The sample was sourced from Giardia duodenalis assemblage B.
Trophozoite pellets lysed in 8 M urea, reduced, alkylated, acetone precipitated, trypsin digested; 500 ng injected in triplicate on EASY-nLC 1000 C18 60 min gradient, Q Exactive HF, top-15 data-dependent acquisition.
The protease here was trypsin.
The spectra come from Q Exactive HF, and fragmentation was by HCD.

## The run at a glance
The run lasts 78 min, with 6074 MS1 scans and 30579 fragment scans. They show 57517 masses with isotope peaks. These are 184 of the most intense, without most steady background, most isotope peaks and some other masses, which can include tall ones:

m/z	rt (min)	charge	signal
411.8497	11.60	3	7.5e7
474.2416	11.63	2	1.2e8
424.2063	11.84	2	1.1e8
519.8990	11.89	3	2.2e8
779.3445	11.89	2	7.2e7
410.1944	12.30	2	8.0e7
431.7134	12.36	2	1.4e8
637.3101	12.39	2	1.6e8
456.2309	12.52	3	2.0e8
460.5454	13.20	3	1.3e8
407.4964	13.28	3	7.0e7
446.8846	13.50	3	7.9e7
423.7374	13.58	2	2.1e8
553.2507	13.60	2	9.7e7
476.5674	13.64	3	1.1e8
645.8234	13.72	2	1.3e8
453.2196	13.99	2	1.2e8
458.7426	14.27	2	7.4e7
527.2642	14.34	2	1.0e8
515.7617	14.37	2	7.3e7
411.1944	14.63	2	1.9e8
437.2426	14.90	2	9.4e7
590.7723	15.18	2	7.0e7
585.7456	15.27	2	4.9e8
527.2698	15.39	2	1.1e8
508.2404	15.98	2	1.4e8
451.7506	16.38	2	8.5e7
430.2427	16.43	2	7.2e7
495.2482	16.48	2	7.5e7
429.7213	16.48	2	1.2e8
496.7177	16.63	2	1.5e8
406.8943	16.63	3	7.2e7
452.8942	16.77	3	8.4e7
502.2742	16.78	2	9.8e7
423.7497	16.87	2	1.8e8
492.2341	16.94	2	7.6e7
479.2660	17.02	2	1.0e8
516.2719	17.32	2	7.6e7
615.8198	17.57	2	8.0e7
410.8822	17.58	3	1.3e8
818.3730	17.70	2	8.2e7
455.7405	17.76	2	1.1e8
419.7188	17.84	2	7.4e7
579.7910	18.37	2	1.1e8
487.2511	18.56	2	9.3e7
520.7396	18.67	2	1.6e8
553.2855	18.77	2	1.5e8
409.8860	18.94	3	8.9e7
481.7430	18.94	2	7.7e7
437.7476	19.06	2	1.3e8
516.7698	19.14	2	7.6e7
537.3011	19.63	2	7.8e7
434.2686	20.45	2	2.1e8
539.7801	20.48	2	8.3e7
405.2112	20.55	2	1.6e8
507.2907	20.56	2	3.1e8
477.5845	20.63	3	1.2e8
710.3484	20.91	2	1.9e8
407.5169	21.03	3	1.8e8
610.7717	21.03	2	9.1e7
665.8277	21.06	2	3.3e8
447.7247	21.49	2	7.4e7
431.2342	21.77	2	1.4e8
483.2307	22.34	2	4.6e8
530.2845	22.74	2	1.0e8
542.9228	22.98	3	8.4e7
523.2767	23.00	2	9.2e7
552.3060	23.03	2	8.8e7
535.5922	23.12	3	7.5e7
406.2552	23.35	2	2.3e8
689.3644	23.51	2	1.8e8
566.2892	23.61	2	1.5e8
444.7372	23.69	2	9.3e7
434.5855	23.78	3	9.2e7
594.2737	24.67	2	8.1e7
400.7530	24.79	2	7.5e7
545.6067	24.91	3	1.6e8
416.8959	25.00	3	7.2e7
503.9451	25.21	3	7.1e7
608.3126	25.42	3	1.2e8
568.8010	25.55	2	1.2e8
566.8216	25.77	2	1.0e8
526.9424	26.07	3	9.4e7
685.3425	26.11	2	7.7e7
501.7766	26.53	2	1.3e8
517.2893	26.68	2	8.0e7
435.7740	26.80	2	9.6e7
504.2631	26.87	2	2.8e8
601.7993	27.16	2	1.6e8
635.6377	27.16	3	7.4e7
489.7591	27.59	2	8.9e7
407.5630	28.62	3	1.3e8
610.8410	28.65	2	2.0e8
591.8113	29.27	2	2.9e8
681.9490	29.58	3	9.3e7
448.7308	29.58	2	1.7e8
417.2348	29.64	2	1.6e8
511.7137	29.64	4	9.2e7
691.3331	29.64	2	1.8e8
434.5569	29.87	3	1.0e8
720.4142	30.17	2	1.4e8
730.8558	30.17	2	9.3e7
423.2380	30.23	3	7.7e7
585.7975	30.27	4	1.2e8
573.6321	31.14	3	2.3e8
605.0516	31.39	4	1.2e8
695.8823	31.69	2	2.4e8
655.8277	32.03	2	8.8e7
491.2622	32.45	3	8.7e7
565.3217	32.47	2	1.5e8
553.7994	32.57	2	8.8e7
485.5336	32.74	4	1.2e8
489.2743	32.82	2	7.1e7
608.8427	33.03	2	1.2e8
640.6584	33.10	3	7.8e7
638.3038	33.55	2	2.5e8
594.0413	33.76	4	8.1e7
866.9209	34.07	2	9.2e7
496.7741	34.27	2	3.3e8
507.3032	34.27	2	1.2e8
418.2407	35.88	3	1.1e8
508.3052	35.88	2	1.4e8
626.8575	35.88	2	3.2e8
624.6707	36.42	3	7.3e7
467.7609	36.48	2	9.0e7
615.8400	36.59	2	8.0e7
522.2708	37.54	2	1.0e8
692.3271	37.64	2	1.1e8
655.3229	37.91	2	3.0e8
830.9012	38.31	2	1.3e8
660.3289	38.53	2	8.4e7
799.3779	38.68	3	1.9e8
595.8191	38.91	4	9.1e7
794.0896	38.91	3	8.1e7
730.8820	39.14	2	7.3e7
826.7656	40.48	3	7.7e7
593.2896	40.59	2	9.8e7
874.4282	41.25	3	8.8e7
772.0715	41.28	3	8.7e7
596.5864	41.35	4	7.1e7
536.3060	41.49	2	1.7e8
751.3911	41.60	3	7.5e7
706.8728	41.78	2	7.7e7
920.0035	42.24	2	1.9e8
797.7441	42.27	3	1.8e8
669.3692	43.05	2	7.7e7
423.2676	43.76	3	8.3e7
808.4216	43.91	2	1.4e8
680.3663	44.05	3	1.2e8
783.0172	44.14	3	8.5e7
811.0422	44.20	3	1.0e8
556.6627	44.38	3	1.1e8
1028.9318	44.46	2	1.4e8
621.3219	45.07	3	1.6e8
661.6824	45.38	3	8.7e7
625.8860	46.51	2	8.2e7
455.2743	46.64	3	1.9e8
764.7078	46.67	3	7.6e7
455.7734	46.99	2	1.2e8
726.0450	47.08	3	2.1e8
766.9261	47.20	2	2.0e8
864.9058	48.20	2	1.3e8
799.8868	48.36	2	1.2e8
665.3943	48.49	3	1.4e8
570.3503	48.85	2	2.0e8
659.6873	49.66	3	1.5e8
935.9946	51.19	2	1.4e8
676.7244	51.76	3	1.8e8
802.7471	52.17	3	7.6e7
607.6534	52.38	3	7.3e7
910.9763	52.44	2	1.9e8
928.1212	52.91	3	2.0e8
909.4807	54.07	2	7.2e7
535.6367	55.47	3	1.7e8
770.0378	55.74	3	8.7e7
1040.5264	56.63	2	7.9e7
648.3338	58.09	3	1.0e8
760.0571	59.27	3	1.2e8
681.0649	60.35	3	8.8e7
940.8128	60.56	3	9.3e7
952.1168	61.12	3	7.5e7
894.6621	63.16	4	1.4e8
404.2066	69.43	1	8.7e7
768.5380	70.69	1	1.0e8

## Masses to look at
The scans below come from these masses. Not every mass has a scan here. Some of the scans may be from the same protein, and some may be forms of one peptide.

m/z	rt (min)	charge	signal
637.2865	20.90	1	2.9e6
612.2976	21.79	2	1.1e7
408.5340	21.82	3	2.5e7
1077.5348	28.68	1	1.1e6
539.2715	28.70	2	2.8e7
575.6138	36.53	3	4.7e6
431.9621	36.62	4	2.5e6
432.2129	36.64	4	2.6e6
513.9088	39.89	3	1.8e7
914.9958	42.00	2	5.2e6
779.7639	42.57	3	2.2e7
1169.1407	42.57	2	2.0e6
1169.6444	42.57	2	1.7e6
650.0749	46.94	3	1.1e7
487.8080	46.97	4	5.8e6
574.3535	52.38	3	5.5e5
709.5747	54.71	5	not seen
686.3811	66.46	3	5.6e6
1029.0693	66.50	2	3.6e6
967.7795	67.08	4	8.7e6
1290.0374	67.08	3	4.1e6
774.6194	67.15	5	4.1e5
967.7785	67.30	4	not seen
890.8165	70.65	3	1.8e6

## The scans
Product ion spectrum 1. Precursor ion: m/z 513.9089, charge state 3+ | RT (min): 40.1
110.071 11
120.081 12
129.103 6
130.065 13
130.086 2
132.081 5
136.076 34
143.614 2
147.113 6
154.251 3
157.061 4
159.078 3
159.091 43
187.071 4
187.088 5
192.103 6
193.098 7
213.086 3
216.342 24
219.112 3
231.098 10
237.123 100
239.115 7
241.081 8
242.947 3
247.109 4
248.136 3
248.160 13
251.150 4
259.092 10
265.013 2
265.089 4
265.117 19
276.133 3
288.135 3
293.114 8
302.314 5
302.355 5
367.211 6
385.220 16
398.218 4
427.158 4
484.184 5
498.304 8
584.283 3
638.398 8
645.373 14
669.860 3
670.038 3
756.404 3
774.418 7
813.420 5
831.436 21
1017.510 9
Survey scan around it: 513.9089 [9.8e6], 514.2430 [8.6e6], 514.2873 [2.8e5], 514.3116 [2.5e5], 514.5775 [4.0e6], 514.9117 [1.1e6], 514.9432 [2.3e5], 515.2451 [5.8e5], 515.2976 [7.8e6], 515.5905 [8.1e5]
Call: TYEEWGEFLHTK
Probability correct: 99%
Other candidates: n/a
Fragment assignments: 147.113 [y1]; 248.160 [y2]; 385.220 [y3]; 498.304 [y4]; 645.373 [y5]; 774.418 [y6]; 831.436 [y7]; 1017.510 [y8]; 265.117 [b2]; 129.103 [y1-H2O]; 130.086 [y1-NH3]; 367.211 [y3-H2O]; 756.404 [y6-H2O]; 813.420 [y7-H2O]; 247.109 [b2-H2O]; 237.123 [a2]; 159.078 [int GE-CO]; 187.071 [int GE]; 231.098 [int EE-CO]; 239.115 [int HT]; 241.081 [int EE-H2O]; 251.150 [int LH]; 259.092 [int EE]; 293.114 [int YE]; 398.218 [int FLH]; 110.071 [immonium H]; 120.081 [immonium F]; 136.076 [immonium Y]; 159.091 [immonium W]

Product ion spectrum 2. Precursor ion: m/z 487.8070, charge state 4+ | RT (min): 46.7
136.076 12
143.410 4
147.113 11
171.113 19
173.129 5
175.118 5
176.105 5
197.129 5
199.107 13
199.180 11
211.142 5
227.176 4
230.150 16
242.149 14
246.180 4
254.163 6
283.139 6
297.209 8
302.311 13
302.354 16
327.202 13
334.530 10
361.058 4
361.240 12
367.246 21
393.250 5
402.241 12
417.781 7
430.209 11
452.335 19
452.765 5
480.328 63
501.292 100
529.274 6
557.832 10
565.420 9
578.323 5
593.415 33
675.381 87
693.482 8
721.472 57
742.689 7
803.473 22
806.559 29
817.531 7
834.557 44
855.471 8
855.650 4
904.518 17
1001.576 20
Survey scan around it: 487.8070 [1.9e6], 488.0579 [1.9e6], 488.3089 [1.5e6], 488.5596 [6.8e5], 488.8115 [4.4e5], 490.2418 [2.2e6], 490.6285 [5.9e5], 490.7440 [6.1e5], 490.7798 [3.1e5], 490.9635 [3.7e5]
Call: RPLILQLIPTKPGQFVK
Probability correct: 99%
Other candidates: n/a
Fragment assignments: 147.113 [y1]; 246.180 [y2]; 393.250 [y3]; 197.129 [y3^2]; 578.323 [y5]; 675.381 [y6]; 803.473 [y7]; 402.241 [y7^2]; 904.518 [y8]; 452.765 [y8^2]; 1001.576 [y9]; 501.292 [y9^2]; 334.530 [y9^3]; 557.832 [y10^2]; 254.163 [b2]; 367.246 [b3]; 480.328 [b4]; 593.415 [b5]; 297.209 [b5^2]; 721.472 [b6]; 361.240 [b6^2]; 834.557 [b7]; 417.781 [b7^2]; 175.118 [b3-H2O^2]; 817.531 [b7-NH3]; 452.335 [a4]; 565.420 [a5]; 806.559 [a7]; 171.113 [int PT-CO]; 199.107 [int PT]; 199.180 [int LI-CO]; 211.142 [int PL]; 227.176 [int LI]; 230.150 [int TK]; 242.149 [int LQ]; 283.139 [int PGQ]; 327.202 [int PTK]; 430.209 [int PGQF]; 529.274 [int PGQFV]

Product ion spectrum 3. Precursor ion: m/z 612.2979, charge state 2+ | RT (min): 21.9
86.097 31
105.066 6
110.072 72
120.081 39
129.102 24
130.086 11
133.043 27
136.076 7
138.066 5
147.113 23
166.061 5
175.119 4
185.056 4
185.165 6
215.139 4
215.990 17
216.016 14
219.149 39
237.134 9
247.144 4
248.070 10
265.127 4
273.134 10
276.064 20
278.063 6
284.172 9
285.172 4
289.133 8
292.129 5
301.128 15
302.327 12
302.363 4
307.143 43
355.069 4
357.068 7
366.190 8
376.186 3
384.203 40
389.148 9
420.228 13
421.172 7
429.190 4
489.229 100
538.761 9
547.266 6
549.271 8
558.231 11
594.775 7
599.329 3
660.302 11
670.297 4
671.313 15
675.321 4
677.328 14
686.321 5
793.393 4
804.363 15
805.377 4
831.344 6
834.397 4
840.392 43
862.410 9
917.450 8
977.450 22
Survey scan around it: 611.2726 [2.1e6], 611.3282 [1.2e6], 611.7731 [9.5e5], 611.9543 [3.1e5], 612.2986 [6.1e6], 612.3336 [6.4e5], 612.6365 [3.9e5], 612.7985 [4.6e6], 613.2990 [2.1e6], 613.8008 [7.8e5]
Call: FVHYQEIC[Carbamidomethyl]K
Probability correct: 99%
Other candidates: n/a
Fragment assignments: 147.113 [y1]; 307.143 [y2]; 420.228 [y3]; 549.271 [y4]; 677.328 [y5]; 840.392 [y6]; 977.450 [y7]; 489.229 [y7^2]; 538.761 [y8^2]; 247.144 [b2]; 384.203 [b3]; 547.266 [b4]; 675.321 [b5]; 804.363 [b6]; 917.450 [b7]; 129.102 [y1-H2O]; 130.086 [y1-NH3]; 289.133 [y2-H2O]; 660.302 [y5-NH3]; 366.190 [b3-H2O]; 219.149 [a2]; 237.134 [int VH]; 273.134 [int HY-CO]; 292.129 [int YQ]; 301.128 [int HY]; 421.172 [int YQE]; 429.190 [int HYQ]; 558.231 [int HYQE]; 86.097 [immonium L/I]; 110.072 [immonium H]; 120.081 [immonium F]; 133.043 [immonium C(cam)]; 136.076 [immonium Y]

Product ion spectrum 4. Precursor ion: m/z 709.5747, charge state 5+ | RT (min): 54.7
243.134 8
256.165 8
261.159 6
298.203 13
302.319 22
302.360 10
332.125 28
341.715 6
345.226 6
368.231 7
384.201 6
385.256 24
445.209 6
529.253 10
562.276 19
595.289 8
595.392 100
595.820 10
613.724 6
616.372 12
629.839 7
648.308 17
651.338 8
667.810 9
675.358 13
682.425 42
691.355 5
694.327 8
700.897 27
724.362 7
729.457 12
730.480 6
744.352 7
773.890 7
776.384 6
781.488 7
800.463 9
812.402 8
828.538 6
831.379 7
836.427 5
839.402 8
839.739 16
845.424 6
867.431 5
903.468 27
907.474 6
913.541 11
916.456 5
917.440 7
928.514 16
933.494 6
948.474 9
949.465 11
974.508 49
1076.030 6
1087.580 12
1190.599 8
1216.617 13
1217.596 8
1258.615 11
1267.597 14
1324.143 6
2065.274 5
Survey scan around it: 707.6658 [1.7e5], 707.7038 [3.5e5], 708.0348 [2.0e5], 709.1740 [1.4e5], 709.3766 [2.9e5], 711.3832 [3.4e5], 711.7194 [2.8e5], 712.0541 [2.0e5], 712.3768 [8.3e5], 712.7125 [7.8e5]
Call: FVHYQEIC[Carbamidomethyl]KEIVAETDRVTGGTLNVSPLPIR selected as M+2
Probability correct: 75%
Other candidates: FVHYQEIC[Carbamidomethyl]KEIVAETDRVTGGTLN[Deamidated]VSPLPIR selected as M+1 (15%)
Deamidation and a 13C precursor both add about 1 Da.
Fragment assignments for the first candidate: 385.256 [y3]; 595.392 [y5]; 298.203 [y5^2]; 682.425 [y6]; 341.715 [y6^2]; 781.488 [y7]; 384.201 [b3]; 917.440 [b7]; 667.810 [b10^2]; 724.362 [b11^2]; 773.890 [b12^2]; 1267.597 [b22^2]; 845.424 [b22^3]; 1324.143 [b23^2]; 368.231 [y3-NH3]; 529.253 [b4-H2O]; 1258.615 [b22-H2O^2]

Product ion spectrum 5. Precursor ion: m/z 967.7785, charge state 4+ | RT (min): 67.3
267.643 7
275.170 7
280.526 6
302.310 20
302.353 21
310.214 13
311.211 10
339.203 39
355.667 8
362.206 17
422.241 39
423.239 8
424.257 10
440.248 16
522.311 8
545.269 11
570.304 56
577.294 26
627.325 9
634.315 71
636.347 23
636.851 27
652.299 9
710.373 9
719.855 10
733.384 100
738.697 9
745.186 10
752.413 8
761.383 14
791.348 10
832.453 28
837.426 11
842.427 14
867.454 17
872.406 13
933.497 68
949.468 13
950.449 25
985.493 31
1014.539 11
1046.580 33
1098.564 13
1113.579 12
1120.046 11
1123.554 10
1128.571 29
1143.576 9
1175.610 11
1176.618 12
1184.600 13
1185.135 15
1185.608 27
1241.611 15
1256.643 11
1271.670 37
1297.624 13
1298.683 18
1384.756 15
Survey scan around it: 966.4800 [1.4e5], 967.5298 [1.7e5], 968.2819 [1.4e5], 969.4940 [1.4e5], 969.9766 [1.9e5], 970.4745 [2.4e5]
Call: LIPIVNSLQDVFSAIGQDKTNIDLPQITVVGSQSAGK selected as M+2
Probability correct: 70%
Other candidates: LIPIVN[Deamidated]SLQDVFSAIGQDKTNIDLPQITVVGSQSAGK selected as M+1 (10%)
Deamidation and a 13C precursor both add about 1 Da.
Fragment assignments for the first candidate: 275.170 [y3]; 362.206 [y4]; 577.294 [y6]; 634.315 [y7]; 733.384 [y8]; 832.453 [y9]; 933.497 [y10]; 1046.580 [y11]; 1271.670 [y13]; 636.347 [y13^2]; 1384.756 [y14]; 1185.135 [y23^2]; 1176.618 [y23-NH3^2]; 310.214 [int PIV]; 339.203 [int LPQ]; 424.257 [int PIVN]; 440.248 [int PQIT]; 636.851 [y13^2 isotope]

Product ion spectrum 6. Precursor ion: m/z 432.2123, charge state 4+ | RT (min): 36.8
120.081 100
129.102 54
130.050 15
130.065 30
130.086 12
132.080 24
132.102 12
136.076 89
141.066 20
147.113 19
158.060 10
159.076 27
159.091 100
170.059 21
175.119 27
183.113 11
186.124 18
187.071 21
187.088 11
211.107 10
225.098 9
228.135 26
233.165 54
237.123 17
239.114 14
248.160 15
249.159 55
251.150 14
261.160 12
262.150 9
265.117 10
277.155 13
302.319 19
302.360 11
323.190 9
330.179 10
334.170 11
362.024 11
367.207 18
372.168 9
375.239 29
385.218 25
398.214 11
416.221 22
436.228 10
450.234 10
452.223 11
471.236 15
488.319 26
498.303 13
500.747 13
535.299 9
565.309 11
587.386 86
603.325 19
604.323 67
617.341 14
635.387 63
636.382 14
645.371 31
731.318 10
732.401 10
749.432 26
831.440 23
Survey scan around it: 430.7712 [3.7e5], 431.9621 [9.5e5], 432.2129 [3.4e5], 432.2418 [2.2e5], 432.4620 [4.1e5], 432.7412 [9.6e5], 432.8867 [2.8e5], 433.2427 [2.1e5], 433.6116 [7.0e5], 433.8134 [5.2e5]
Call: GKTYEEWGEFLHTK selected as M+1
Probability correct: 99%
Other candidates: n/a
Fragment assignments: 147.113 [y1]; 248.160 [y2]; 385.218 [y3]; 498.303 [y4]; 645.371 [y5]; 323.190 [y5^2]; 831.440 [y7]; 416.221 [y7^2]; 186.124 [b2]; 450.234 [b4]; 129.102 [y1-H2O]; 130.086 [y1-NH3]; 367.207 [y3-H2O]; 500.747 [y8-NH3^2]; 120.081 [immonium F]; 136.076 [immonium Y]; 159.091 [immonium W]

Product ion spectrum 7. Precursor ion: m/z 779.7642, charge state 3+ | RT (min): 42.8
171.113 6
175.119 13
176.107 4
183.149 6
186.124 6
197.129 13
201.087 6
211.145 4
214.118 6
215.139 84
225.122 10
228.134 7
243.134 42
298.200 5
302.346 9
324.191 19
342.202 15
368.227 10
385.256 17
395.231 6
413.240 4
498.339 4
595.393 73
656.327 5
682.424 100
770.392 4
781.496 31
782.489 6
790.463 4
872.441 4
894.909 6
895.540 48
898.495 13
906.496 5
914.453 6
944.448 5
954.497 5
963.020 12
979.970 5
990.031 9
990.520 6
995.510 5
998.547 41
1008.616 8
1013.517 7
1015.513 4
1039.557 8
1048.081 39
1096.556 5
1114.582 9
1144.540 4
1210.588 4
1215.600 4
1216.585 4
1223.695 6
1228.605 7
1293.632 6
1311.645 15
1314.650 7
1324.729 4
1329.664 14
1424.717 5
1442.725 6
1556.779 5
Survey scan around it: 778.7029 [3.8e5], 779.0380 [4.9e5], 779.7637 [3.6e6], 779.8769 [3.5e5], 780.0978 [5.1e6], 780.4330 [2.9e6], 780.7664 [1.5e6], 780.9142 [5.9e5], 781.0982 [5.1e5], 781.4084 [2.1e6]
Call: EIVAETDRVTGGTLNVSPLPIR
Probability correct: 99%
Other candidates: n/a
Fragment assignments: 175.119 [y1]; 385.256 [y3]; 498.339 [y4]; 595.393 [y5]; 298.200 [y5^2]; 682.424 [y6]; 781.496 [y7]; 895.540 [y8]; 1008.616 [y9]; 1223.695 [y12]; 790.463 [y15^2]; 898.495 [y17^2]; 963.020 [y18^2]; 998.547 [y19^2]; 1048.081 [y20^2]; 243.134 [b2]; 342.202 [b3]; 413.240 [b4]; 914.453 [b8]; 1013.517 [b9]; 1114.582 [b10]; 1228.605 [b12]; 1329.664 [b13]; 1442.725 [b14]; 1556.779 [b15]; 368.227 [y3-NH3]; 954.497 [y18-NH3^2]; 990.031 [y19-NH3^2]; 1039.557 [y20-NH3^2]; 225.122 [b2-H2O]; 324.191 [b3-H2O]; 395.231 [b4-H2O]; 995.510 [b9-H2O]; 1096.556 [b10-H2O]; 1210.588 [b12-H2O]; 1311.645 [b13-H2O]; 656.327 [b13-H2O^2]; 1424.717 [b14-H2O]; 770.392 [b15-NH3^2]; 215.139 [a2]; 171.113 [int VA]; 183.149 [int PL-CO]; 186.124 [int NV-CO]; 201.087 [int AE]; 211.145 [int PL]; 214.118 [int NV]; 228.134 [int LN]

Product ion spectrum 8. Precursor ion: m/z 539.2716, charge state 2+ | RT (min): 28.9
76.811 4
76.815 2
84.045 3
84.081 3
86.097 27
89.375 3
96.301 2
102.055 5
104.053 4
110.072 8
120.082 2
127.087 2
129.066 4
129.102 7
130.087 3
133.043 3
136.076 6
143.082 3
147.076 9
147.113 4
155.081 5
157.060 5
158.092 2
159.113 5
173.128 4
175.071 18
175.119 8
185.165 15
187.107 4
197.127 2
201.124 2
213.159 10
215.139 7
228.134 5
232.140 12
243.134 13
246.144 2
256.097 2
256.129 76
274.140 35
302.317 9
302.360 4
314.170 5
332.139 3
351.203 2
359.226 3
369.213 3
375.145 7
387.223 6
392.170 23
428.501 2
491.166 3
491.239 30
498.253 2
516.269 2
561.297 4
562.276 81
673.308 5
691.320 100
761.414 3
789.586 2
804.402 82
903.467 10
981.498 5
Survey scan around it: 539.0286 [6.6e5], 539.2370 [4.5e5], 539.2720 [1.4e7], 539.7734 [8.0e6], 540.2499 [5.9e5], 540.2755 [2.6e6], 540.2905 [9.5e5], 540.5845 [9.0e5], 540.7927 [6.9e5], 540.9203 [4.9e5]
Call: SSVLEAVC[Carbamidomethyl]GR
Probability correct: 99%
Other candidates: n/a
Fragment assignments: 175.119 [y1]; 232.140 [y2]; 392.170 [y3]; 491.239 [y4]; 562.276 [y5]; 691.320 [y6]; 804.402 [y7]; 903.467 [y8]; 175.071 [b2]; 274.140 [b3]; 387.223 [b4]; 516.269 [b5]; 158.092 [y1-NH3]; 375.145 [y3-NH3]; 673.308 [y6-H2O]; 157.060 [b2-H2O]; 256.129 [b3-H2O]; 369.213 [b4-H2O]; 498.253 [b5-H2O]; 147.076 [a2]; 246.144 [a3]; 359.226 [a4]; 159.113 [int SV-CO]; 185.165 [int VL-CO]; 187.107 [int SV]; 213.159 [int VL]; 215.139 [int LE-CO]; 243.134 [int LE]; 314.170 [int LEA]; 84.045 [immonium E-H2O]; 86.097 [immonium L/I]; 102.055 [immonium E]; 133.043 [immonium C(cam)]

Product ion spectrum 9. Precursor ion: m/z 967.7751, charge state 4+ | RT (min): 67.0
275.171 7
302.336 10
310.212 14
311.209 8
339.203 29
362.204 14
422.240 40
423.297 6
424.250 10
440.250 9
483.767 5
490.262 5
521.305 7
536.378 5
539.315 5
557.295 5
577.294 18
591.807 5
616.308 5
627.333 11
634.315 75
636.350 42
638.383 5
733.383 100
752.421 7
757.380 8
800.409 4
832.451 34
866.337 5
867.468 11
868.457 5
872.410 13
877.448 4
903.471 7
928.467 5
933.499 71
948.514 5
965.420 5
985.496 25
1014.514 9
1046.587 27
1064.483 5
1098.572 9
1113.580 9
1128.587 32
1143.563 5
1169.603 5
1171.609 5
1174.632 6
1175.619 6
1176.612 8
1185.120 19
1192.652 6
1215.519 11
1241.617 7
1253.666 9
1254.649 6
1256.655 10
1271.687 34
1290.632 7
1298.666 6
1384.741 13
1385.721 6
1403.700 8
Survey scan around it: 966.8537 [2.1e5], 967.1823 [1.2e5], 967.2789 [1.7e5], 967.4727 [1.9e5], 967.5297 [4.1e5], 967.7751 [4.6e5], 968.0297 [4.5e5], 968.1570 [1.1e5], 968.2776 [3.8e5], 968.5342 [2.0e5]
Call: LIPIVN[Deamidated]SLQDVFSAIGQDKTNIDLPQITVVGSQSAGK selected as M+1
Probability correct: 55%
Other candidates: LIPIVNSLQDVFSAIGQDKTNIDLPQITVVGSQSAGK selected as M+2 (15%); LIPIVNSLQ[Deamidated]DVFSAIGQDKTNIDLPQITVVGSQSAGK selected as M+1 (15%)
Deamidation and a 13C precursor both add about 1 Da.
Fragment assignments for the first candidate: 275.171 [y3]; 362.204 [y4]; 490.262 [y5]; 577.294 [y6]; 634.315 [y7]; 733.383 [y8]; 832.451 [y9]; 933.499 [y10]; 1046.587 [y11]; 1174.632 [y12]; 1271.687 [y13]; 636.350 [y13^2]; 1128.587 [y22^2]; 536.378 [b5]; 616.308 [y7-H2O]; 1176.612 [y23-NH3^2]; 310.212 [int PIV]; 339.203 [int LPQ]; 423.297 [int IPIV]; 440.250 [int PQIT]; 539.315 [int PQITV]; 638.383 [int PQITVV]

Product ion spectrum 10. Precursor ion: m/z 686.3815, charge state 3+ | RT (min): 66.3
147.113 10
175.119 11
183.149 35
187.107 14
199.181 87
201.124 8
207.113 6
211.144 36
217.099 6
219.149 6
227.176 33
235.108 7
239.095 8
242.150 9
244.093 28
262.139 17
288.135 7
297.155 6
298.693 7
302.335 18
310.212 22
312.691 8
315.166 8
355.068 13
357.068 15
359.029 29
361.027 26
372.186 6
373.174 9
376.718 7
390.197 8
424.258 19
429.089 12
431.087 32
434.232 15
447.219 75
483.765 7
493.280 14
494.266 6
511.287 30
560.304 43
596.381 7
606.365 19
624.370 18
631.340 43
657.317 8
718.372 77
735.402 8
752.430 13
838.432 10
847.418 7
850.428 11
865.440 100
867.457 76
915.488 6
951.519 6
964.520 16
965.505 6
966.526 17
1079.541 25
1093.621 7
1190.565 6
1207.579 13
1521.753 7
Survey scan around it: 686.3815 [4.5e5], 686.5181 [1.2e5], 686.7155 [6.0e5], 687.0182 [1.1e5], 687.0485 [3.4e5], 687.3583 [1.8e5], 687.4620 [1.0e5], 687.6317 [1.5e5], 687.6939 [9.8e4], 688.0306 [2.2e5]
Call: LIPIVNSLQDVFSAIGQDK
Probability correct: 99%
Other candidates: n/a
Fragment assignments: 147.113 [y1]; 262.139 [y2]; 390.197 [y3]; 447.219 [y4]; 560.304 [y5]; 631.340 [y6]; 718.372 [y7]; 865.440 [y8]; 1079.541 [y10]; 1521.753 [y14]; 867.457 [y16^2]; 227.176 [b2]; 1093.621 [b10]; 372.186 [y3-H2O]; 373.174 [y3-NH3]; 1190.565 [y11-NH3]; 199.181 [a2]; 183.149 [int IP-CO]; 201.124 [int SL]; 207.113 [int FS-CO]; 211.144 [int IP]; 235.108 [int FS]; 242.150 [int LQ]; 244.093 [int QD]; 297.155 [int NSL-H2O]; 310.212 [int PIV]; 315.166 [int NSL]; 424.258 [int PIVN]; 511.287 [int PIVNS]; 624.370 [int PIVNSL]

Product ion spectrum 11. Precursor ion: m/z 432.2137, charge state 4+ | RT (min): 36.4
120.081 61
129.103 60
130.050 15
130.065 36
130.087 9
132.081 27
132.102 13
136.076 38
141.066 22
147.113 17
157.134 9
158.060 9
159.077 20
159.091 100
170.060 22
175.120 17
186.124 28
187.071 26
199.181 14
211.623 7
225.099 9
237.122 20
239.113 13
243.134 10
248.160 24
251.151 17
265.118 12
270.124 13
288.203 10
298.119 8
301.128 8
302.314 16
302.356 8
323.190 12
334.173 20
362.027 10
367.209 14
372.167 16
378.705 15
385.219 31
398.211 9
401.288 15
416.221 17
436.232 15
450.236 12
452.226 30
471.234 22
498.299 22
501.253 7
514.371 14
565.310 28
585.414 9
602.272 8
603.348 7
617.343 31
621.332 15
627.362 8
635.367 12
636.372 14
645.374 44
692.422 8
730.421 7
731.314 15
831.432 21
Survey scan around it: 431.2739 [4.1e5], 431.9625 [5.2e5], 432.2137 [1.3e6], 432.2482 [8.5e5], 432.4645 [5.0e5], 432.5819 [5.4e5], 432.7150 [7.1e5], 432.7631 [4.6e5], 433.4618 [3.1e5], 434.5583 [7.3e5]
Call: GKTYEEWGEFLHTK selected as M+1
Probability correct: 99%
Other candidates: n/a
Fragment assignments: 147.113 [y1]; 248.160 [y2]; 385.219 [y3]; 498.299 [y4]; 645.374 [y5]; 323.190 [y5^2]; 831.432 [y7]; 416.221 [y7^2]; 186.124 [b2]; 450.236 [b4]; 129.103 [y1-H2O]; 130.087 [y1-NH3]; 367.209 [y3-H2O]; 627.362 [y5-H2O]; 378.705 [y6-H2O^2]; 120.081 [immonium F]; 136.076 [immonium Y]; 159.091 [immonium W]

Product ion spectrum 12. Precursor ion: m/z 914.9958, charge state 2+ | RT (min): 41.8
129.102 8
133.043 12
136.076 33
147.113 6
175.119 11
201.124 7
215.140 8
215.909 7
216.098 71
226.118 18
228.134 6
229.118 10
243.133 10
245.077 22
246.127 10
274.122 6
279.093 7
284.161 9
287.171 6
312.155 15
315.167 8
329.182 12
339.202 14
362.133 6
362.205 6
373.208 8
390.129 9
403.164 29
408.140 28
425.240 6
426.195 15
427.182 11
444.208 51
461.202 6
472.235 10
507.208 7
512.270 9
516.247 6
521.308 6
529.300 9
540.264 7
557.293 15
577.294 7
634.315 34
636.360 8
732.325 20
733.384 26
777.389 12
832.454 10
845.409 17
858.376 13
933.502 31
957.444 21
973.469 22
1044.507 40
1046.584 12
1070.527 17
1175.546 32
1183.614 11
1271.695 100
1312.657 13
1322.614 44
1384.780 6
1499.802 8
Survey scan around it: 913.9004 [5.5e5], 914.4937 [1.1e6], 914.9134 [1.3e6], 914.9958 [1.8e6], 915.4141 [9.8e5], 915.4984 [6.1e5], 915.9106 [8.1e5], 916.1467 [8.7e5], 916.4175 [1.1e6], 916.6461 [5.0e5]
Call: TNIDLPQITVVGSQSAGK selected as M+1
Probability correct: 99%
Other candidates: n/a
Fragment assignments: 147.113 [y1]; 362.205 [y4]; 577.294 [y6]; 634.315 [y7]; 733.384 [y8]; 832.454 [y9]; 933.502 [y10]; 1046.584 [y11]; 1271.695 [y13]; 1384.780 [y14]; 1499.802 [y15]; 216.098 [b2]; 329.182 [b3]; 444.208 [b4]; 557.293 [b5]; 129.102 [y1-H2O]; 312.155 [b3-NH3]; 426.195 [b4-H2O]; 427.182 [b4-NH3]; 540.264 [b5-NH3]; 529.300 [a5]; 201.124 [int TV]; 215.140 [int IT]; 226.118 [int PQ]; 228.134 [int NI]; 229.118 [int ID]; 339.202 [int LPQ]

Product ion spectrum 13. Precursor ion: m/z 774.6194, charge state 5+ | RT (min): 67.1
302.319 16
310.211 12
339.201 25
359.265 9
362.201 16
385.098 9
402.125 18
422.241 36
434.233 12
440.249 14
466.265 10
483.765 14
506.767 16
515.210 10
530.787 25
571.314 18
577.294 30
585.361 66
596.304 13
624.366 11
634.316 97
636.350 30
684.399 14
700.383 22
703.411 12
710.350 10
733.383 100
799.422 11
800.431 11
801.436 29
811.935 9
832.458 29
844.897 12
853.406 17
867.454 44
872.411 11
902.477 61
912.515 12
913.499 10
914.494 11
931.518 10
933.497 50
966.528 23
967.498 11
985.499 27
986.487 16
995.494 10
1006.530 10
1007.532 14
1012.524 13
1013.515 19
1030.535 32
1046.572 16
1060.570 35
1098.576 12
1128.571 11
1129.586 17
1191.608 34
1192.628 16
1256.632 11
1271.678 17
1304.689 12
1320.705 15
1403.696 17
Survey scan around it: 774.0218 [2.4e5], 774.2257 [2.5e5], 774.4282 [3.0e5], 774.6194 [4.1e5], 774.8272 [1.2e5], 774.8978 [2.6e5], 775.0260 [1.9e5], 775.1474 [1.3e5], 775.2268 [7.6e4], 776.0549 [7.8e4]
Call: LIPIVN[Deamidated]SLQDVFSAIGQDKTNIDLPQITVVGSQSAGK selected as M+2
Probability correct: 50%
Other candidates: LIPIVNSLQDVFSAIGQDKTN[Deamidated]IDLPQITVVGSQSAGK selected as M+2 (10%); LIPIVNSLQ[Deamidated]DVFSAIGQDKTNIDLPQITVVGSQSAGK selected as M+2 (10%); LIPIVNSLQDVFSAIGQ[Deamidated]DKTNIDLPQITVVGSQSAGK selected as M+2 (10%)
Fragment assignments for the first candidate: 362.201 [y4]; 577.294 [y6]; 634.316 [y7]; 733.383 [y8]; 832.458 [y9]; 933.497 [y10]; 1046.572 [y11]; 1271.678 [y13]; 636.350 [y13^2]; 914.494 [y18^2]; 310.211 [int PIV]; 339.201 [int LPQ]; 440.249 [int PQIT]

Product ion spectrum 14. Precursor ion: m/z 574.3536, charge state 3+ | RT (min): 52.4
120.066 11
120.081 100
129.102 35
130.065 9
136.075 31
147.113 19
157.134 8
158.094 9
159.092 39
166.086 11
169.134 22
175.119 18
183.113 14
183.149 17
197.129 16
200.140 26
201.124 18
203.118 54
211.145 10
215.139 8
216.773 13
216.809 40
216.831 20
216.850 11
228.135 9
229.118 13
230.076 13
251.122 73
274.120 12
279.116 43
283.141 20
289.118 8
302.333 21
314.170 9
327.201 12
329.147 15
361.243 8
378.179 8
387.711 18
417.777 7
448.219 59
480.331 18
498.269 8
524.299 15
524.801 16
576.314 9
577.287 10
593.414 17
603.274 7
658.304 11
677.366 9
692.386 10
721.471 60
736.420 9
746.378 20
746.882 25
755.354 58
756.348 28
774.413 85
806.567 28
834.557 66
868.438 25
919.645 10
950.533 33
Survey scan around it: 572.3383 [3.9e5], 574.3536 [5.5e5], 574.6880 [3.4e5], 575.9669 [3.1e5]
Against scan 2, this peptide measures about 227.16 Da lighter. The peaks in common include that scan's b4, b5, b6, b6^2, b7 and b7^2. Shifted by that mass: scan 2's y3 to 166.086 (y1 here), y6 to 448.219 (y4 here), y7 to 576.314 (y5 here), y8 to 677.366 (y6 here), y9 to 774.413 (y7 here).
Call: RPLILQLIPTKPGQF
Probability correct: 99%
Other candidates: n/a
Fragment assignments: 166.086 [y1]; 448.219 [y4]; 576.314 [y5]; 677.366 [y6]; 774.413 [y7]; 387.711 [y7^2]; 480.331 [b4]; 593.414 [b5]; 721.471 [b6]; 361.243 [b6^2]; 834.557 [b7]; 417.777 [b7^2]; 175.119 [b3-H2O^2]; 806.567 [a7]; 283.141 [int PGQ]; 327.201 [int PTK]; 120.081 [immonium F]

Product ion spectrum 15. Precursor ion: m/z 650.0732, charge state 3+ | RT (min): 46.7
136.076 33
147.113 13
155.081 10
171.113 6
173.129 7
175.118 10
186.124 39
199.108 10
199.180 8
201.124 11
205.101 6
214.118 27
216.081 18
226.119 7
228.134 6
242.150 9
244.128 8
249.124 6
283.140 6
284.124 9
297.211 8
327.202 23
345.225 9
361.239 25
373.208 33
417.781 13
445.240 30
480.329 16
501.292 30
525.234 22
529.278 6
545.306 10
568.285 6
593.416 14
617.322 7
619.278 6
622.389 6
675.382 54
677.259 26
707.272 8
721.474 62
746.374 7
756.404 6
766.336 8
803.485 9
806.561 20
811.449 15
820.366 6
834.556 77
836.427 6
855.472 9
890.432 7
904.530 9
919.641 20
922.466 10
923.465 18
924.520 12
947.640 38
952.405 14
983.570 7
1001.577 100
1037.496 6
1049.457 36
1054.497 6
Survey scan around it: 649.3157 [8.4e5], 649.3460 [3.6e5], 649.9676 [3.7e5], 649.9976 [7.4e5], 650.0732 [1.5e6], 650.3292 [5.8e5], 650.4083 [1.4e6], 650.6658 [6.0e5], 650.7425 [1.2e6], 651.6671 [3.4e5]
Same neutral mass as scan 2, at another charge and at about the same time. Shared peaks include that scan's b7, b7^2, y1, y6, y7, y8, y9 and y9^2.
Call: RPLILQLIPTKPGQFVK
Probability correct: 99%
Other candidates: n/a
Fragment assignments: 147.113 [y1]; 675.382 [y6]; 803.485 [y7]; 904.530 [y8]; 1001.577 [y9]; 501.292 [y9^2]; 480.329 [b4]; 593.416 [b5]; 297.211 [b5^2]; 721.474 [b6]; 361.239 [b6^2]; 834.556 [b7]; 417.781 [b7^2]; 947.640 [b8]; 983.570 [y9-H2O]; 175.118 [b3-H2O^2]; 806.561 [a7]; 919.641 [a8]; 155.081 [int PG]; 171.113 [int PT-CO]; 199.108 [int PT]; 242.150 [int LQ]; 283.140 [int PGQ]; 529.278 [int PGQFV]
Probable co-eluting peptide: NVILTVTSAPGEFMDPEK (3+), giving 214.118 [b2]; 327.202 [b3]; 373.208 [y3]; 619.278 [y5]; 952.405 [y8]; 1049.457 [y9]

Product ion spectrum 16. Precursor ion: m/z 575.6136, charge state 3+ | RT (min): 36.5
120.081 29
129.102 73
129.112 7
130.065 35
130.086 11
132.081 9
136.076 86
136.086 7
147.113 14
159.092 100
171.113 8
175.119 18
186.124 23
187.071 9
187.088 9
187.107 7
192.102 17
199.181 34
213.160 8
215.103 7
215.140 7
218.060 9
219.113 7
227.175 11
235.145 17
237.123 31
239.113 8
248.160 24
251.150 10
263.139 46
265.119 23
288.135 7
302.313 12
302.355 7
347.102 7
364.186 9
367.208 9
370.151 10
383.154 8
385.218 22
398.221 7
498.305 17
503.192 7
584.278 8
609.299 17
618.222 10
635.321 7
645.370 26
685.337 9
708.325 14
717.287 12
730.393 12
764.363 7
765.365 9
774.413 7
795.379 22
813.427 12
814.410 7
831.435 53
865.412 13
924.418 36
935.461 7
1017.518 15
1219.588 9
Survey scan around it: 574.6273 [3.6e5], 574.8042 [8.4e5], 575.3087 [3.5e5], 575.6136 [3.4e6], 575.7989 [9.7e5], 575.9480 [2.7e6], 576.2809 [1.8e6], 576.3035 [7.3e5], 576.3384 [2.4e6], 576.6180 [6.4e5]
Compared with scan 1, the neutral mass is about 185.11 Da heavier. The peaks in common include that scan's y1, y2, y3, y4, y5, y6, y7 and y8.
Call: GKTYEEWGEFLHTK
Probability correct: 99%
Other candidates: n/a
Fragment assignments: 147.113 [y1]; 248.160 [y2]; 385.218 [y3]; 498.305 [y4]; 645.370 [y5]; 774.413 [y6]; 831.435 [y7]; 1017.518 [y8]; 186.124 [b2]; 708.325 [b6]; 129.102 [y1-H2O]; 130.086 [y1-NH3]; 367.208 [y3-H2O]; 813.427 [y7-H2O]; 814.410 [y7-NH3]; 187.071 [int GE]; 237.123 [int TY-CO]; 239.113 [int HT]; 251.150 [int LH]; 265.119 [int TY]; 398.221 [int FLH]; 120.081 [immonium F]; 136.076 [immonium Y]; 159.092 [immonium W]

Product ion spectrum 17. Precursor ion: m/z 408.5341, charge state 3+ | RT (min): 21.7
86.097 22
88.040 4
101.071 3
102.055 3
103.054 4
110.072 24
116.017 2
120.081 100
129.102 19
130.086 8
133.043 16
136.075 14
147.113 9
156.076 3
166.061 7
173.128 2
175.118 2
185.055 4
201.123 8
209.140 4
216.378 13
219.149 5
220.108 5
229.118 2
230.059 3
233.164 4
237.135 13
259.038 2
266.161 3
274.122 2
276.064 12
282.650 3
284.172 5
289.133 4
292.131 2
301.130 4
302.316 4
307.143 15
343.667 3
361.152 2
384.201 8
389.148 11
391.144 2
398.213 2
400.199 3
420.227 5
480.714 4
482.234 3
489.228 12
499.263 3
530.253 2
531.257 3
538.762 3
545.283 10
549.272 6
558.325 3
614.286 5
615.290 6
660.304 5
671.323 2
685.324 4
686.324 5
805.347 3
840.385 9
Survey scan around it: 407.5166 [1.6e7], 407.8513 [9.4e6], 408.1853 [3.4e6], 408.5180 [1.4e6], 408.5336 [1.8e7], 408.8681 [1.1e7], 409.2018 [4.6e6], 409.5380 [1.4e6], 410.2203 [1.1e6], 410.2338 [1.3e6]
The same neutral mass as scan 3, at another charge and at about the same time. The peaks in common include that scan's b3, y1, y2, y3, y4, y6, y7^2 and y8^2.
Call: FVHYQEIC[Carbamidomethyl]K
Probability correct: 99%
Other candidates: n/a
Fragment assignments: 147.113 [y1]; 307.143 [y2]; 420.227 [y3]; 549.272 [y4]; 840.385 [y6]; 489.228 [y7^2]; 538.762 [y8^2]; 384.201 [b3]; 129.102 [y1-H2O]; 130.086 [y1-NH3]; 289.133 [y2-H2O]; 531.257 [y4-H2O]; 660.304 [y5-NH3]; 480.714 [y7-NH3^2]; 530.253 [y8-NH3^2]; 219.149 [a2]; 209.140 [int VH-CO]; 237.135 [int VH]; 274.122 [int IC[Carbamidomethyl]]; 292.131 [int YQ]; 301.130 [int HY]; 400.199 [int VHY]; 86.097 [immonium L/I]; 101.071 [immonium Q]; 102.055 [immonium E]; 110.072 [immonium H]; 120.081 [immonium F]; 133.043 [immonium C(cam)]; 136.075 [immonium Y]
Probable co-eluting peptide: C[Carbamidomethyl]DLFADTNHK (3+), giving 276.064 [b2]; 284.172 [y2]; 389.148 [b3]; 398.213 [y3]; 499.263 [y4]; 614.286 [y5]; 685.324 [y6]

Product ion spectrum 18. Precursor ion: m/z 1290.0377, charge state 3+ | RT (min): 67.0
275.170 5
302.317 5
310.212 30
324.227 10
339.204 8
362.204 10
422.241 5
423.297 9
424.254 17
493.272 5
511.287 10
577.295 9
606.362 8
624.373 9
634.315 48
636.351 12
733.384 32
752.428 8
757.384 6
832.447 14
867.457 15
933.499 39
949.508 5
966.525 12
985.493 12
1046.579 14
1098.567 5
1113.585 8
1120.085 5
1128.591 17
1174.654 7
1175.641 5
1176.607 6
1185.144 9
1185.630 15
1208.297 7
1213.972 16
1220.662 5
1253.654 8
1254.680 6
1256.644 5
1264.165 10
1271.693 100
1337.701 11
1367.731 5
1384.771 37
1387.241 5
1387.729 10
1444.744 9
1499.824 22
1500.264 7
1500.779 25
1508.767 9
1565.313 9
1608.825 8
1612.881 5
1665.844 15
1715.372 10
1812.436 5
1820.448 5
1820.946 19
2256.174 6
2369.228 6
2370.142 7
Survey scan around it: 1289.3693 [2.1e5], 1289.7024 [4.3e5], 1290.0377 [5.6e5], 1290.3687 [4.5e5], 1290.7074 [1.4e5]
Call: LIPIVNSLQDVFSAIGQDKTNIDLPQITVVGSQSAGK selected as M+2
Probability correct: 98%
Other candidates: n/a
Fragment assignments: 275.170 [y3]; 362.204 [y4]; 577.295 [y6]; 634.315 [y7]; 733.384 [y8]; 832.447 [y9]; 933.499 [y10]; 1046.579 [y11]; 1174.654 [y12]; 1271.693 [y13]; 636.351 [y13^2]; 1384.771 [y14]; 1499.824 [y15]; 1612.881 [y16]; 2256.174 [y22]; 1128.591 [y22^2]; 2369.228 [y23]; 1185.144 [y23^2]; 1220.662 [y24^2]; 1264.165 [y25^2]; 1337.701 [y26^2]; 1387.241 [y27^2]; 1444.744 [y28^2]; 1508.767 [y29^2]; 1565.313 [y30^2]; 1608.825 [y31^2]; 1665.844 [y32^2]; 1715.372 [y33^2]; 1820.448 [y35^2]; 1213.972 [y35^3]; 324.227 [b3]; 1254.680 [y13-NH3]; 1367.731 [y14-NH3]; 1120.085 [y22-NH3^2]; 1176.607 [y23-NH3^2]; 1500.264 [y29-NH3^2]; 1175.641 [b22-NH3^2]; 310.212 [int PIV]; 339.204 [int LPQ]; 423.297 [int IPIV]; 424.254 [int PIVN]; 511.287 [int PIVNS]; 624.373 [int PIVNSL]; 1820.946 [y35^2 isotope]

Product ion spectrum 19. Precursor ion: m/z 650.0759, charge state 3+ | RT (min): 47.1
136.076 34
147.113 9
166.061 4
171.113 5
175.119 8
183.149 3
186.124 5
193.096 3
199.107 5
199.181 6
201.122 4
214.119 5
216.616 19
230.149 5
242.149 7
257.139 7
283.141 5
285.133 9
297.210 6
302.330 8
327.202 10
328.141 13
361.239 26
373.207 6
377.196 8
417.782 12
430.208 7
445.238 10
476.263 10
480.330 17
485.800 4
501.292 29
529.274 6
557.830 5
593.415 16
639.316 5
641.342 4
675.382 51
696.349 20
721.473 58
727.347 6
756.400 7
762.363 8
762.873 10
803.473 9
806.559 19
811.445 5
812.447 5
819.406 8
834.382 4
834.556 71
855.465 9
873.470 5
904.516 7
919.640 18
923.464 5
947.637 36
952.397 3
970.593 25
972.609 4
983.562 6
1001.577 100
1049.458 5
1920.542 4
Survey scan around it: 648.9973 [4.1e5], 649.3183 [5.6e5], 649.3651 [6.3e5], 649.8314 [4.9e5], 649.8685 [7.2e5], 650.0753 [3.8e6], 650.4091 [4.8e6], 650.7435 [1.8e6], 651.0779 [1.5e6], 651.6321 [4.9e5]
Same neutral mass as scan 2, at another charge and at about the same time. Shared peaks include scan 2's b7^2, y1, y6, y7, y8, y9, y9^2 and y10^2.
Call: RPLILQLIPTKPGQFVK
Probability correct: 99%
Other candidates: n/a
Fragment assignments: 147.113 [y1]; 675.382 [y6]; 803.473 [y7]; 904.516 [y8]; 1001.577 [y9]; 501.292 [y9^2]; 557.830 [y10^2]; 480.330 [b4]; 593.415 [b5]; 297.210 [b5^2]; 721.473 [b6]; 361.239 [b6^2]; 834.556 [b7]; 417.782 [b7^2]; 947.637 [b8]; 983.562 [y9-H2O]; 175.119 [b3-H2O^2]; 806.559 [a7]; 919.640 [a8]; 171.113 [int PT-CO]; 199.107 [int PT]; 230.149 [int TK]; 242.149 [int LQ]; 283.141 [int PGQ]; 327.202 [int PTK]; 430.208 [int PGQF]; 529.274 [int PGQFV]

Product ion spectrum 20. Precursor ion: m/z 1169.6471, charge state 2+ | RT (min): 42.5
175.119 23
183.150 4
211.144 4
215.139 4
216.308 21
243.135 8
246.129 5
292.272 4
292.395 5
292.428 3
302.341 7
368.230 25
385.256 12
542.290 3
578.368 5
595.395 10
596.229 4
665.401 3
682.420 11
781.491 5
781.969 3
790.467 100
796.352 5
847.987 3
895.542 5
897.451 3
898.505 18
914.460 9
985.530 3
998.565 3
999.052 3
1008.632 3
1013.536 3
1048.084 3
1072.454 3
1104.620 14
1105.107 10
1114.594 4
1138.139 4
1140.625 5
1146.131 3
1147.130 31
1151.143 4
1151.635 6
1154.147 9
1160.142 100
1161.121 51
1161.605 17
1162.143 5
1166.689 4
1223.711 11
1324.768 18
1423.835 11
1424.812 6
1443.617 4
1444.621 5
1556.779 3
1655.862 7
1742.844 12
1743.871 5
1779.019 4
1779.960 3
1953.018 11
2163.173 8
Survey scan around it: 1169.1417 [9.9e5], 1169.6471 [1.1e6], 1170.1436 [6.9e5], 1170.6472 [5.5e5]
Call: EIVAETDRVTGGTLNVSPLPIR selected as M+1
Probability correct: 99%
Other candidates: n/a
Fragment assignments: 175.119 [y1]; 385.256 [y3]; 595.395 [y5]; 682.420 [y6]; 781.491 [y7]; 895.542 [y8]; 1008.632 [y9]; 1166.689 [y11]; 1223.711 [y12]; 1324.768 [y13]; 1423.835 [y14]; 790.467 [y15^2]; 847.987 [y16^2]; 898.505 [y17^2]; 1048.084 [y20^2]; 1104.620 [y21^2]; 243.135 [b2]; 542.290 [b5]; 914.460 [b8]; 1013.536 [b9]; 1114.594 [b10]; 1556.779 [b15]; 1655.862 [b16]; 1953.018 [b19]; 2163.173 [b21]; 368.230 [y3-NH3]; 578.368 [y5-NH3]; 665.401 [y6-NH3]; 781.969 [y15-NH3^2]; 215.139 [a2]; 985.530 [a9]; 1160.142 [parent-H2O^2]; 183.150 [int PL-CO]; 211.144 [int PL]

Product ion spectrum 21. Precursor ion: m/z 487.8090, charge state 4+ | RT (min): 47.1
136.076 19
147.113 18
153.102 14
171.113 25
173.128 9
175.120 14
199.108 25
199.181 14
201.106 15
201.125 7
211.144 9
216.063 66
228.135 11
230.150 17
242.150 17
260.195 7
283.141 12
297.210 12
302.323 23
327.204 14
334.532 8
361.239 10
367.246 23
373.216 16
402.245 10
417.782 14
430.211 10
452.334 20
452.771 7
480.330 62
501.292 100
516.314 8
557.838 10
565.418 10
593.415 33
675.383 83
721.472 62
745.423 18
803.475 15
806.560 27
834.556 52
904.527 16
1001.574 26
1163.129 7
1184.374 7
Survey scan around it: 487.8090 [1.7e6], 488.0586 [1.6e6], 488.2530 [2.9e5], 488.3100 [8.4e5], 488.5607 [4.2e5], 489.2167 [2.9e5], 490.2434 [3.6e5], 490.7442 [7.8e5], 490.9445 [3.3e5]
The same neutral mass as scan 19, at another charge and at about the same time. The peaks in common include scan 19's b7^2, y1, y6, y7, y8, y9, y9^2 and y10^2.
Call: RPLILQLIPTKPGQFVK
Probability correct: 99%
Other candidates: n/a
Fragment assignments: 147.113 [y1]; 675.383 [y6]; 803.475 [y7]; 402.245 [y7^2]; 904.527 [y8]; 452.771 [y8^2]; 1001.574 [y9]; 501.292 [y9^2]; 334.532 [y9^3]; 557.838 [y10^2]; 367.246 [b3]; 480.330 [b4]; 593.415 [b5]; 297.210 [b5^2]; 721.472 [b6]; 361.239 [b6^2]; 834.556 [b7]; 417.782 [b7^2]; 175.120 [b3-H2O^2]; 452.334 [a4]; 565.418 [a5]; 806.560 [a7]; 171.113 [int PT-CO]; 199.108 [int PT]; 211.144 [int PL]; 230.150 [int TK]; 242.150 [int LQ]; 283.141 [int PGQ]; 327.204 [int PTK]; 430.211 [int PGQF]

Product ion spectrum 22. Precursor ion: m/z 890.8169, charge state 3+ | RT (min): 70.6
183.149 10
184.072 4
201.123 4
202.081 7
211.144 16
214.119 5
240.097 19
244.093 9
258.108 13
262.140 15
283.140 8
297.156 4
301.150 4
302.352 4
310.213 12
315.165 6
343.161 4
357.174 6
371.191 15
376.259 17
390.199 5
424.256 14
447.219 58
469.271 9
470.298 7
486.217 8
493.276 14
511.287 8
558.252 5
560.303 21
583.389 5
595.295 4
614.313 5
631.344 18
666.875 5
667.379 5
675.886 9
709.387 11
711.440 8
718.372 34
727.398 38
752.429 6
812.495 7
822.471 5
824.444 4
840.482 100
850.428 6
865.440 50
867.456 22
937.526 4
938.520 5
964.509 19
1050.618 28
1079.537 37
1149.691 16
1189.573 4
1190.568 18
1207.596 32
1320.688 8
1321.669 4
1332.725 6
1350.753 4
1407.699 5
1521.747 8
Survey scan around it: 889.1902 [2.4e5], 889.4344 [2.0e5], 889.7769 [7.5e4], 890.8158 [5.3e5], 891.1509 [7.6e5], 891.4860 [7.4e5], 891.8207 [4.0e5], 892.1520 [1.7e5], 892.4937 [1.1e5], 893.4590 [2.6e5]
Against scan 10, the neutral mass is about 613.31 Da heavier. The peaks in common include that scan's y4, y5, y6, y7, y8, y10, y14 and y16^2. Moved by the same mass: that scan's b2 to 840.482 (b7 here).
Call: [Acetyl]-SQIDKLIPIVNSLQDVFSAIGQDK
Probability correct: 99%
Other candidates: n/a
Fragment assignments: 262.140 [y2]; 390.199 [y3]; 447.219 [y4]; 560.303 [y5]; 631.344 [y6]; 718.372 [y7]; 865.440 [y8]; 964.509 [y9]; 1079.537 [y10]; 1207.596 [y11]; 1320.688 [y12]; 1407.699 [y13]; 1521.747 [y14]; 867.456 [y16^2]; 258.108 [b2]; 371.191 [b3]; 486.217 [b4]; 614.313 [b5]; 727.398 [b6]; 840.482 [b7]; 937.526 [b8]; 469.271 [b8^2]; 1050.618 [b9]; 1149.691 [b10]; 1350.753 [b12]; 675.886 [b12^2]; 1189.573 [y11-H2O]; 1190.568 [y11-NH3]; 595.295 [y11-H2O^2]; 240.097 [b2-H2O]; 709.387 [b6-H2O]; 822.471 [b7-H2O]; 666.875 [b12-H2O^2]; 183.149 [int IP-CO]; 184.072 [int NS-H2O]; 201.123 [int SL]; 202.081 [int NS]; 211.144 [int IP]; 214.119 [int VN]; 244.093 [int QD]; 283.140 [int VNS-H2O]; 297.156 [int NSL-H2O]; 301.150 [int VNS]; 310.213 [int PIV]; 315.165 [int NSL]; 343.161 [int QDV]; 357.174 [int QID]; 424.256 [int PIVN]; 470.298 [int IDKL]; 511.287 [int PIVNS]; 667.379 [b12-H2O^2 isotope]

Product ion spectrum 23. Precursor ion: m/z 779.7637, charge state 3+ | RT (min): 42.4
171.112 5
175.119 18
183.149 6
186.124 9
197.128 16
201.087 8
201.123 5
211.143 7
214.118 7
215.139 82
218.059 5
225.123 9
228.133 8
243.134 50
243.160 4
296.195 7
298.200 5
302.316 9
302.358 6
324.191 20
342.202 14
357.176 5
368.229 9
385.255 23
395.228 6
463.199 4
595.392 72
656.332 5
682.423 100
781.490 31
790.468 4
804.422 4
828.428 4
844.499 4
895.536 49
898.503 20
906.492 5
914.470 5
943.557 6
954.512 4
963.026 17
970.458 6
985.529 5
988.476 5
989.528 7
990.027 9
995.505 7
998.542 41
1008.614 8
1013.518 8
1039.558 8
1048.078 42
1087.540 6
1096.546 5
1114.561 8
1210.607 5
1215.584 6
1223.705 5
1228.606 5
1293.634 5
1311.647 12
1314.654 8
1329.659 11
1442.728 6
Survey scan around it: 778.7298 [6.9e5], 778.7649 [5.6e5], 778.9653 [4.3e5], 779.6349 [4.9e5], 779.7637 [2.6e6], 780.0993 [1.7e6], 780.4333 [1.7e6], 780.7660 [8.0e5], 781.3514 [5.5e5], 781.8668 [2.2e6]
Same precursor as scan 7 and at about the same time. The peaks in common include that scan's y8, y9, y12, y15^2, y17^2, y18^2, y19^2 and y20^2.
Call: EIVAETDRVTGGTLNVSPLPIR
Probability correct: 99%
Other candidates: n/a
Fragment assignments: 175.119 [y1]; 385.255 [y3]; 595.392 [y5]; 298.200 [y5^2]; 682.423 [y6]; 781.490 [y7]; 895.536 [y8]; 1008.614 [y9]; 1223.705 [y12]; 790.468 [y15^2]; 898.503 [y17^2]; 963.026 [y18^2]; 998.542 [y19^2]; 1048.078 [y20^2]; 243.134 [b2]; 342.202 [b3]; 914.470 [b8]; 1013.518 [b9]; 1114.561 [b10]; 1228.606 [b12]; 1329.659 [b13]; 1442.728 [b14]; 828.428 [b16^2]; 368.229 [y3-NH3]; 954.512 [y18-NH3^2]; 989.528 [y19-H2O^2]; 990.027 [y19-NH3^2]; 1039.558 [y20-NH3^2]; 225.123 [b2-H2O]; 324.191 [b3-H2O]; 395.228 [b4-H2O]; 995.505 [b9-H2O]; 1096.546 [b10-H2O]; 1210.607 [b12-H2O]; 1311.647 [b13-H2O]; 656.332 [b13-H2O^2]; 215.139 [a2]; 985.529 [a9]; 171.112 [int VA]; 183.149 [int PL-CO]; 186.124 [int NV-CO]; 201.087 [int AE]; 201.123 [int VT]; 211.143 [int PL]; 214.118 [int NV]; 228.133 [int LN]

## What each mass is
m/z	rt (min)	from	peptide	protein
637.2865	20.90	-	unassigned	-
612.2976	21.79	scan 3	FVHYQEIC[Carbamidomethyl]K	Dynamin GTPase (A0A132NNZ5)
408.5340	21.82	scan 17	FVHYQEIC[Carbamidomethyl]K	Dynamin GTPase (A0A132NNZ5)
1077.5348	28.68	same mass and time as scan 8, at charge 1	SSVLEAVC[Carbamidomethyl]GR	Dynamin GTPase (A0A132NNZ5)
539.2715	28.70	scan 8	SSVLEAVC[Carbamidomethyl]GR	Dynamin GTPase (A0A132NNZ5)
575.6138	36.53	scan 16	GKTYEEWGEFLHTK	Dynamin GTPase (A0A132NNZ5)
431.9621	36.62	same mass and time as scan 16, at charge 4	GKTYEEWGEFLHTK	Dynamin GTPase (A0A132NNZ5)
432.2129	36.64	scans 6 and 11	GKTYEEWGEFLHTK selected as M+1	Dynamin GTPase (A0A132NNZ5)
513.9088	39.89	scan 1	TYEEWGEFLHTK	Dynamin GTPase (A0A132NNZ5)
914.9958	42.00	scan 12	TNIDLPQITVVGSQSAGK selected as M+1	Dynamin GTPase (A0A132NNZ5)
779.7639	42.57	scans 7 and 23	EIVAETDRVTGGTLNVSPLPIR	Dynamin GTPase (A0A132NNZ5)
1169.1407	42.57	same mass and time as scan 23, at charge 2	EIVAETDRVTGGTLNVSPLPIR	Dynamin GTPase (A0A132NNZ5)
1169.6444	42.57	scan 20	EIVAETDRVTGGTLNVSPLPIR selected as M+1	Dynamin GTPase (A0A132NNZ5)
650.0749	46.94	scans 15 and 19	RPLILQLIPTKPGQFVK	Dynamin GTPase (A0A132NNZ5)
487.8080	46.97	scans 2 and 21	RPLILQLIPTKPGQFVK	Dynamin GTPase (A0A132NNZ5)
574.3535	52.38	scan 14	RPLILQLIPTKPGQF	Dynamin GTPase (A0A132NNZ5)
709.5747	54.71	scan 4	FVHYQEIC[Carbamidomethyl]KEIVAETDRVTGGTLNVSPLPIR selected as M+2 (uncertain)	Dynamin GTPase (A0A132NNZ5)
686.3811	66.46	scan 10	LIPIVNSLQDVFSAIGQDK	Dynamin GTPase (A0A132NNZ5)
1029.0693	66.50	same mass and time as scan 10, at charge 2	LIPIVNSLQDVFSAIGQDK	Dynamin GTPase (A0A132NNZ5)
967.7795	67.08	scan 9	LIPIVN[Deamidated]SLQDVFSAIGQDKTNIDLPQITVVGSQSAGK selected as M+1 (uncertain)	Dynamin GTPase (A0A132NNZ5)
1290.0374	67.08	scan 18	LIPIVNSLQDVFSAIGQDKTNIDLPQITVVGSQSAGK selected as M+2	Dynamin GTPase (A0A132NNZ5)
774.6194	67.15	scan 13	LIPIVN[Deamidated]SLQDVFSAIGQDKTNIDLPQITVVGSQSAGK selected as M+2 (uncertain)	Dynamin GTPase (A0A132NNZ5), if the peptide is right
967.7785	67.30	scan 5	LIPIVNSLQDVFSAIGQDKTNIDLPQITVVGSQSAGK selected as M+2 (uncertain)	Dynamin GTPase (A0A132NNZ5)
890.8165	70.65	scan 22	[Acetyl]-SQIDKLIPIVNSLQDVFSAIGQDK	Dynamin GTPase (A0A132NNZ5)

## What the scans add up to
- Scans 1, 2, 3, 4, 5, 6, 7, 8, 9, 10, 11, 12, 14, 15, 16, 17, 18, 19, 20, 21, 22 and 23: 12 peptides of Dynamin GTPase (QR46_4229, A0A132NNZ5). These scans cover residues 7-58, 71-87, 91-104 and 108-138 of its 740 residues. Scan 13 may belong here too.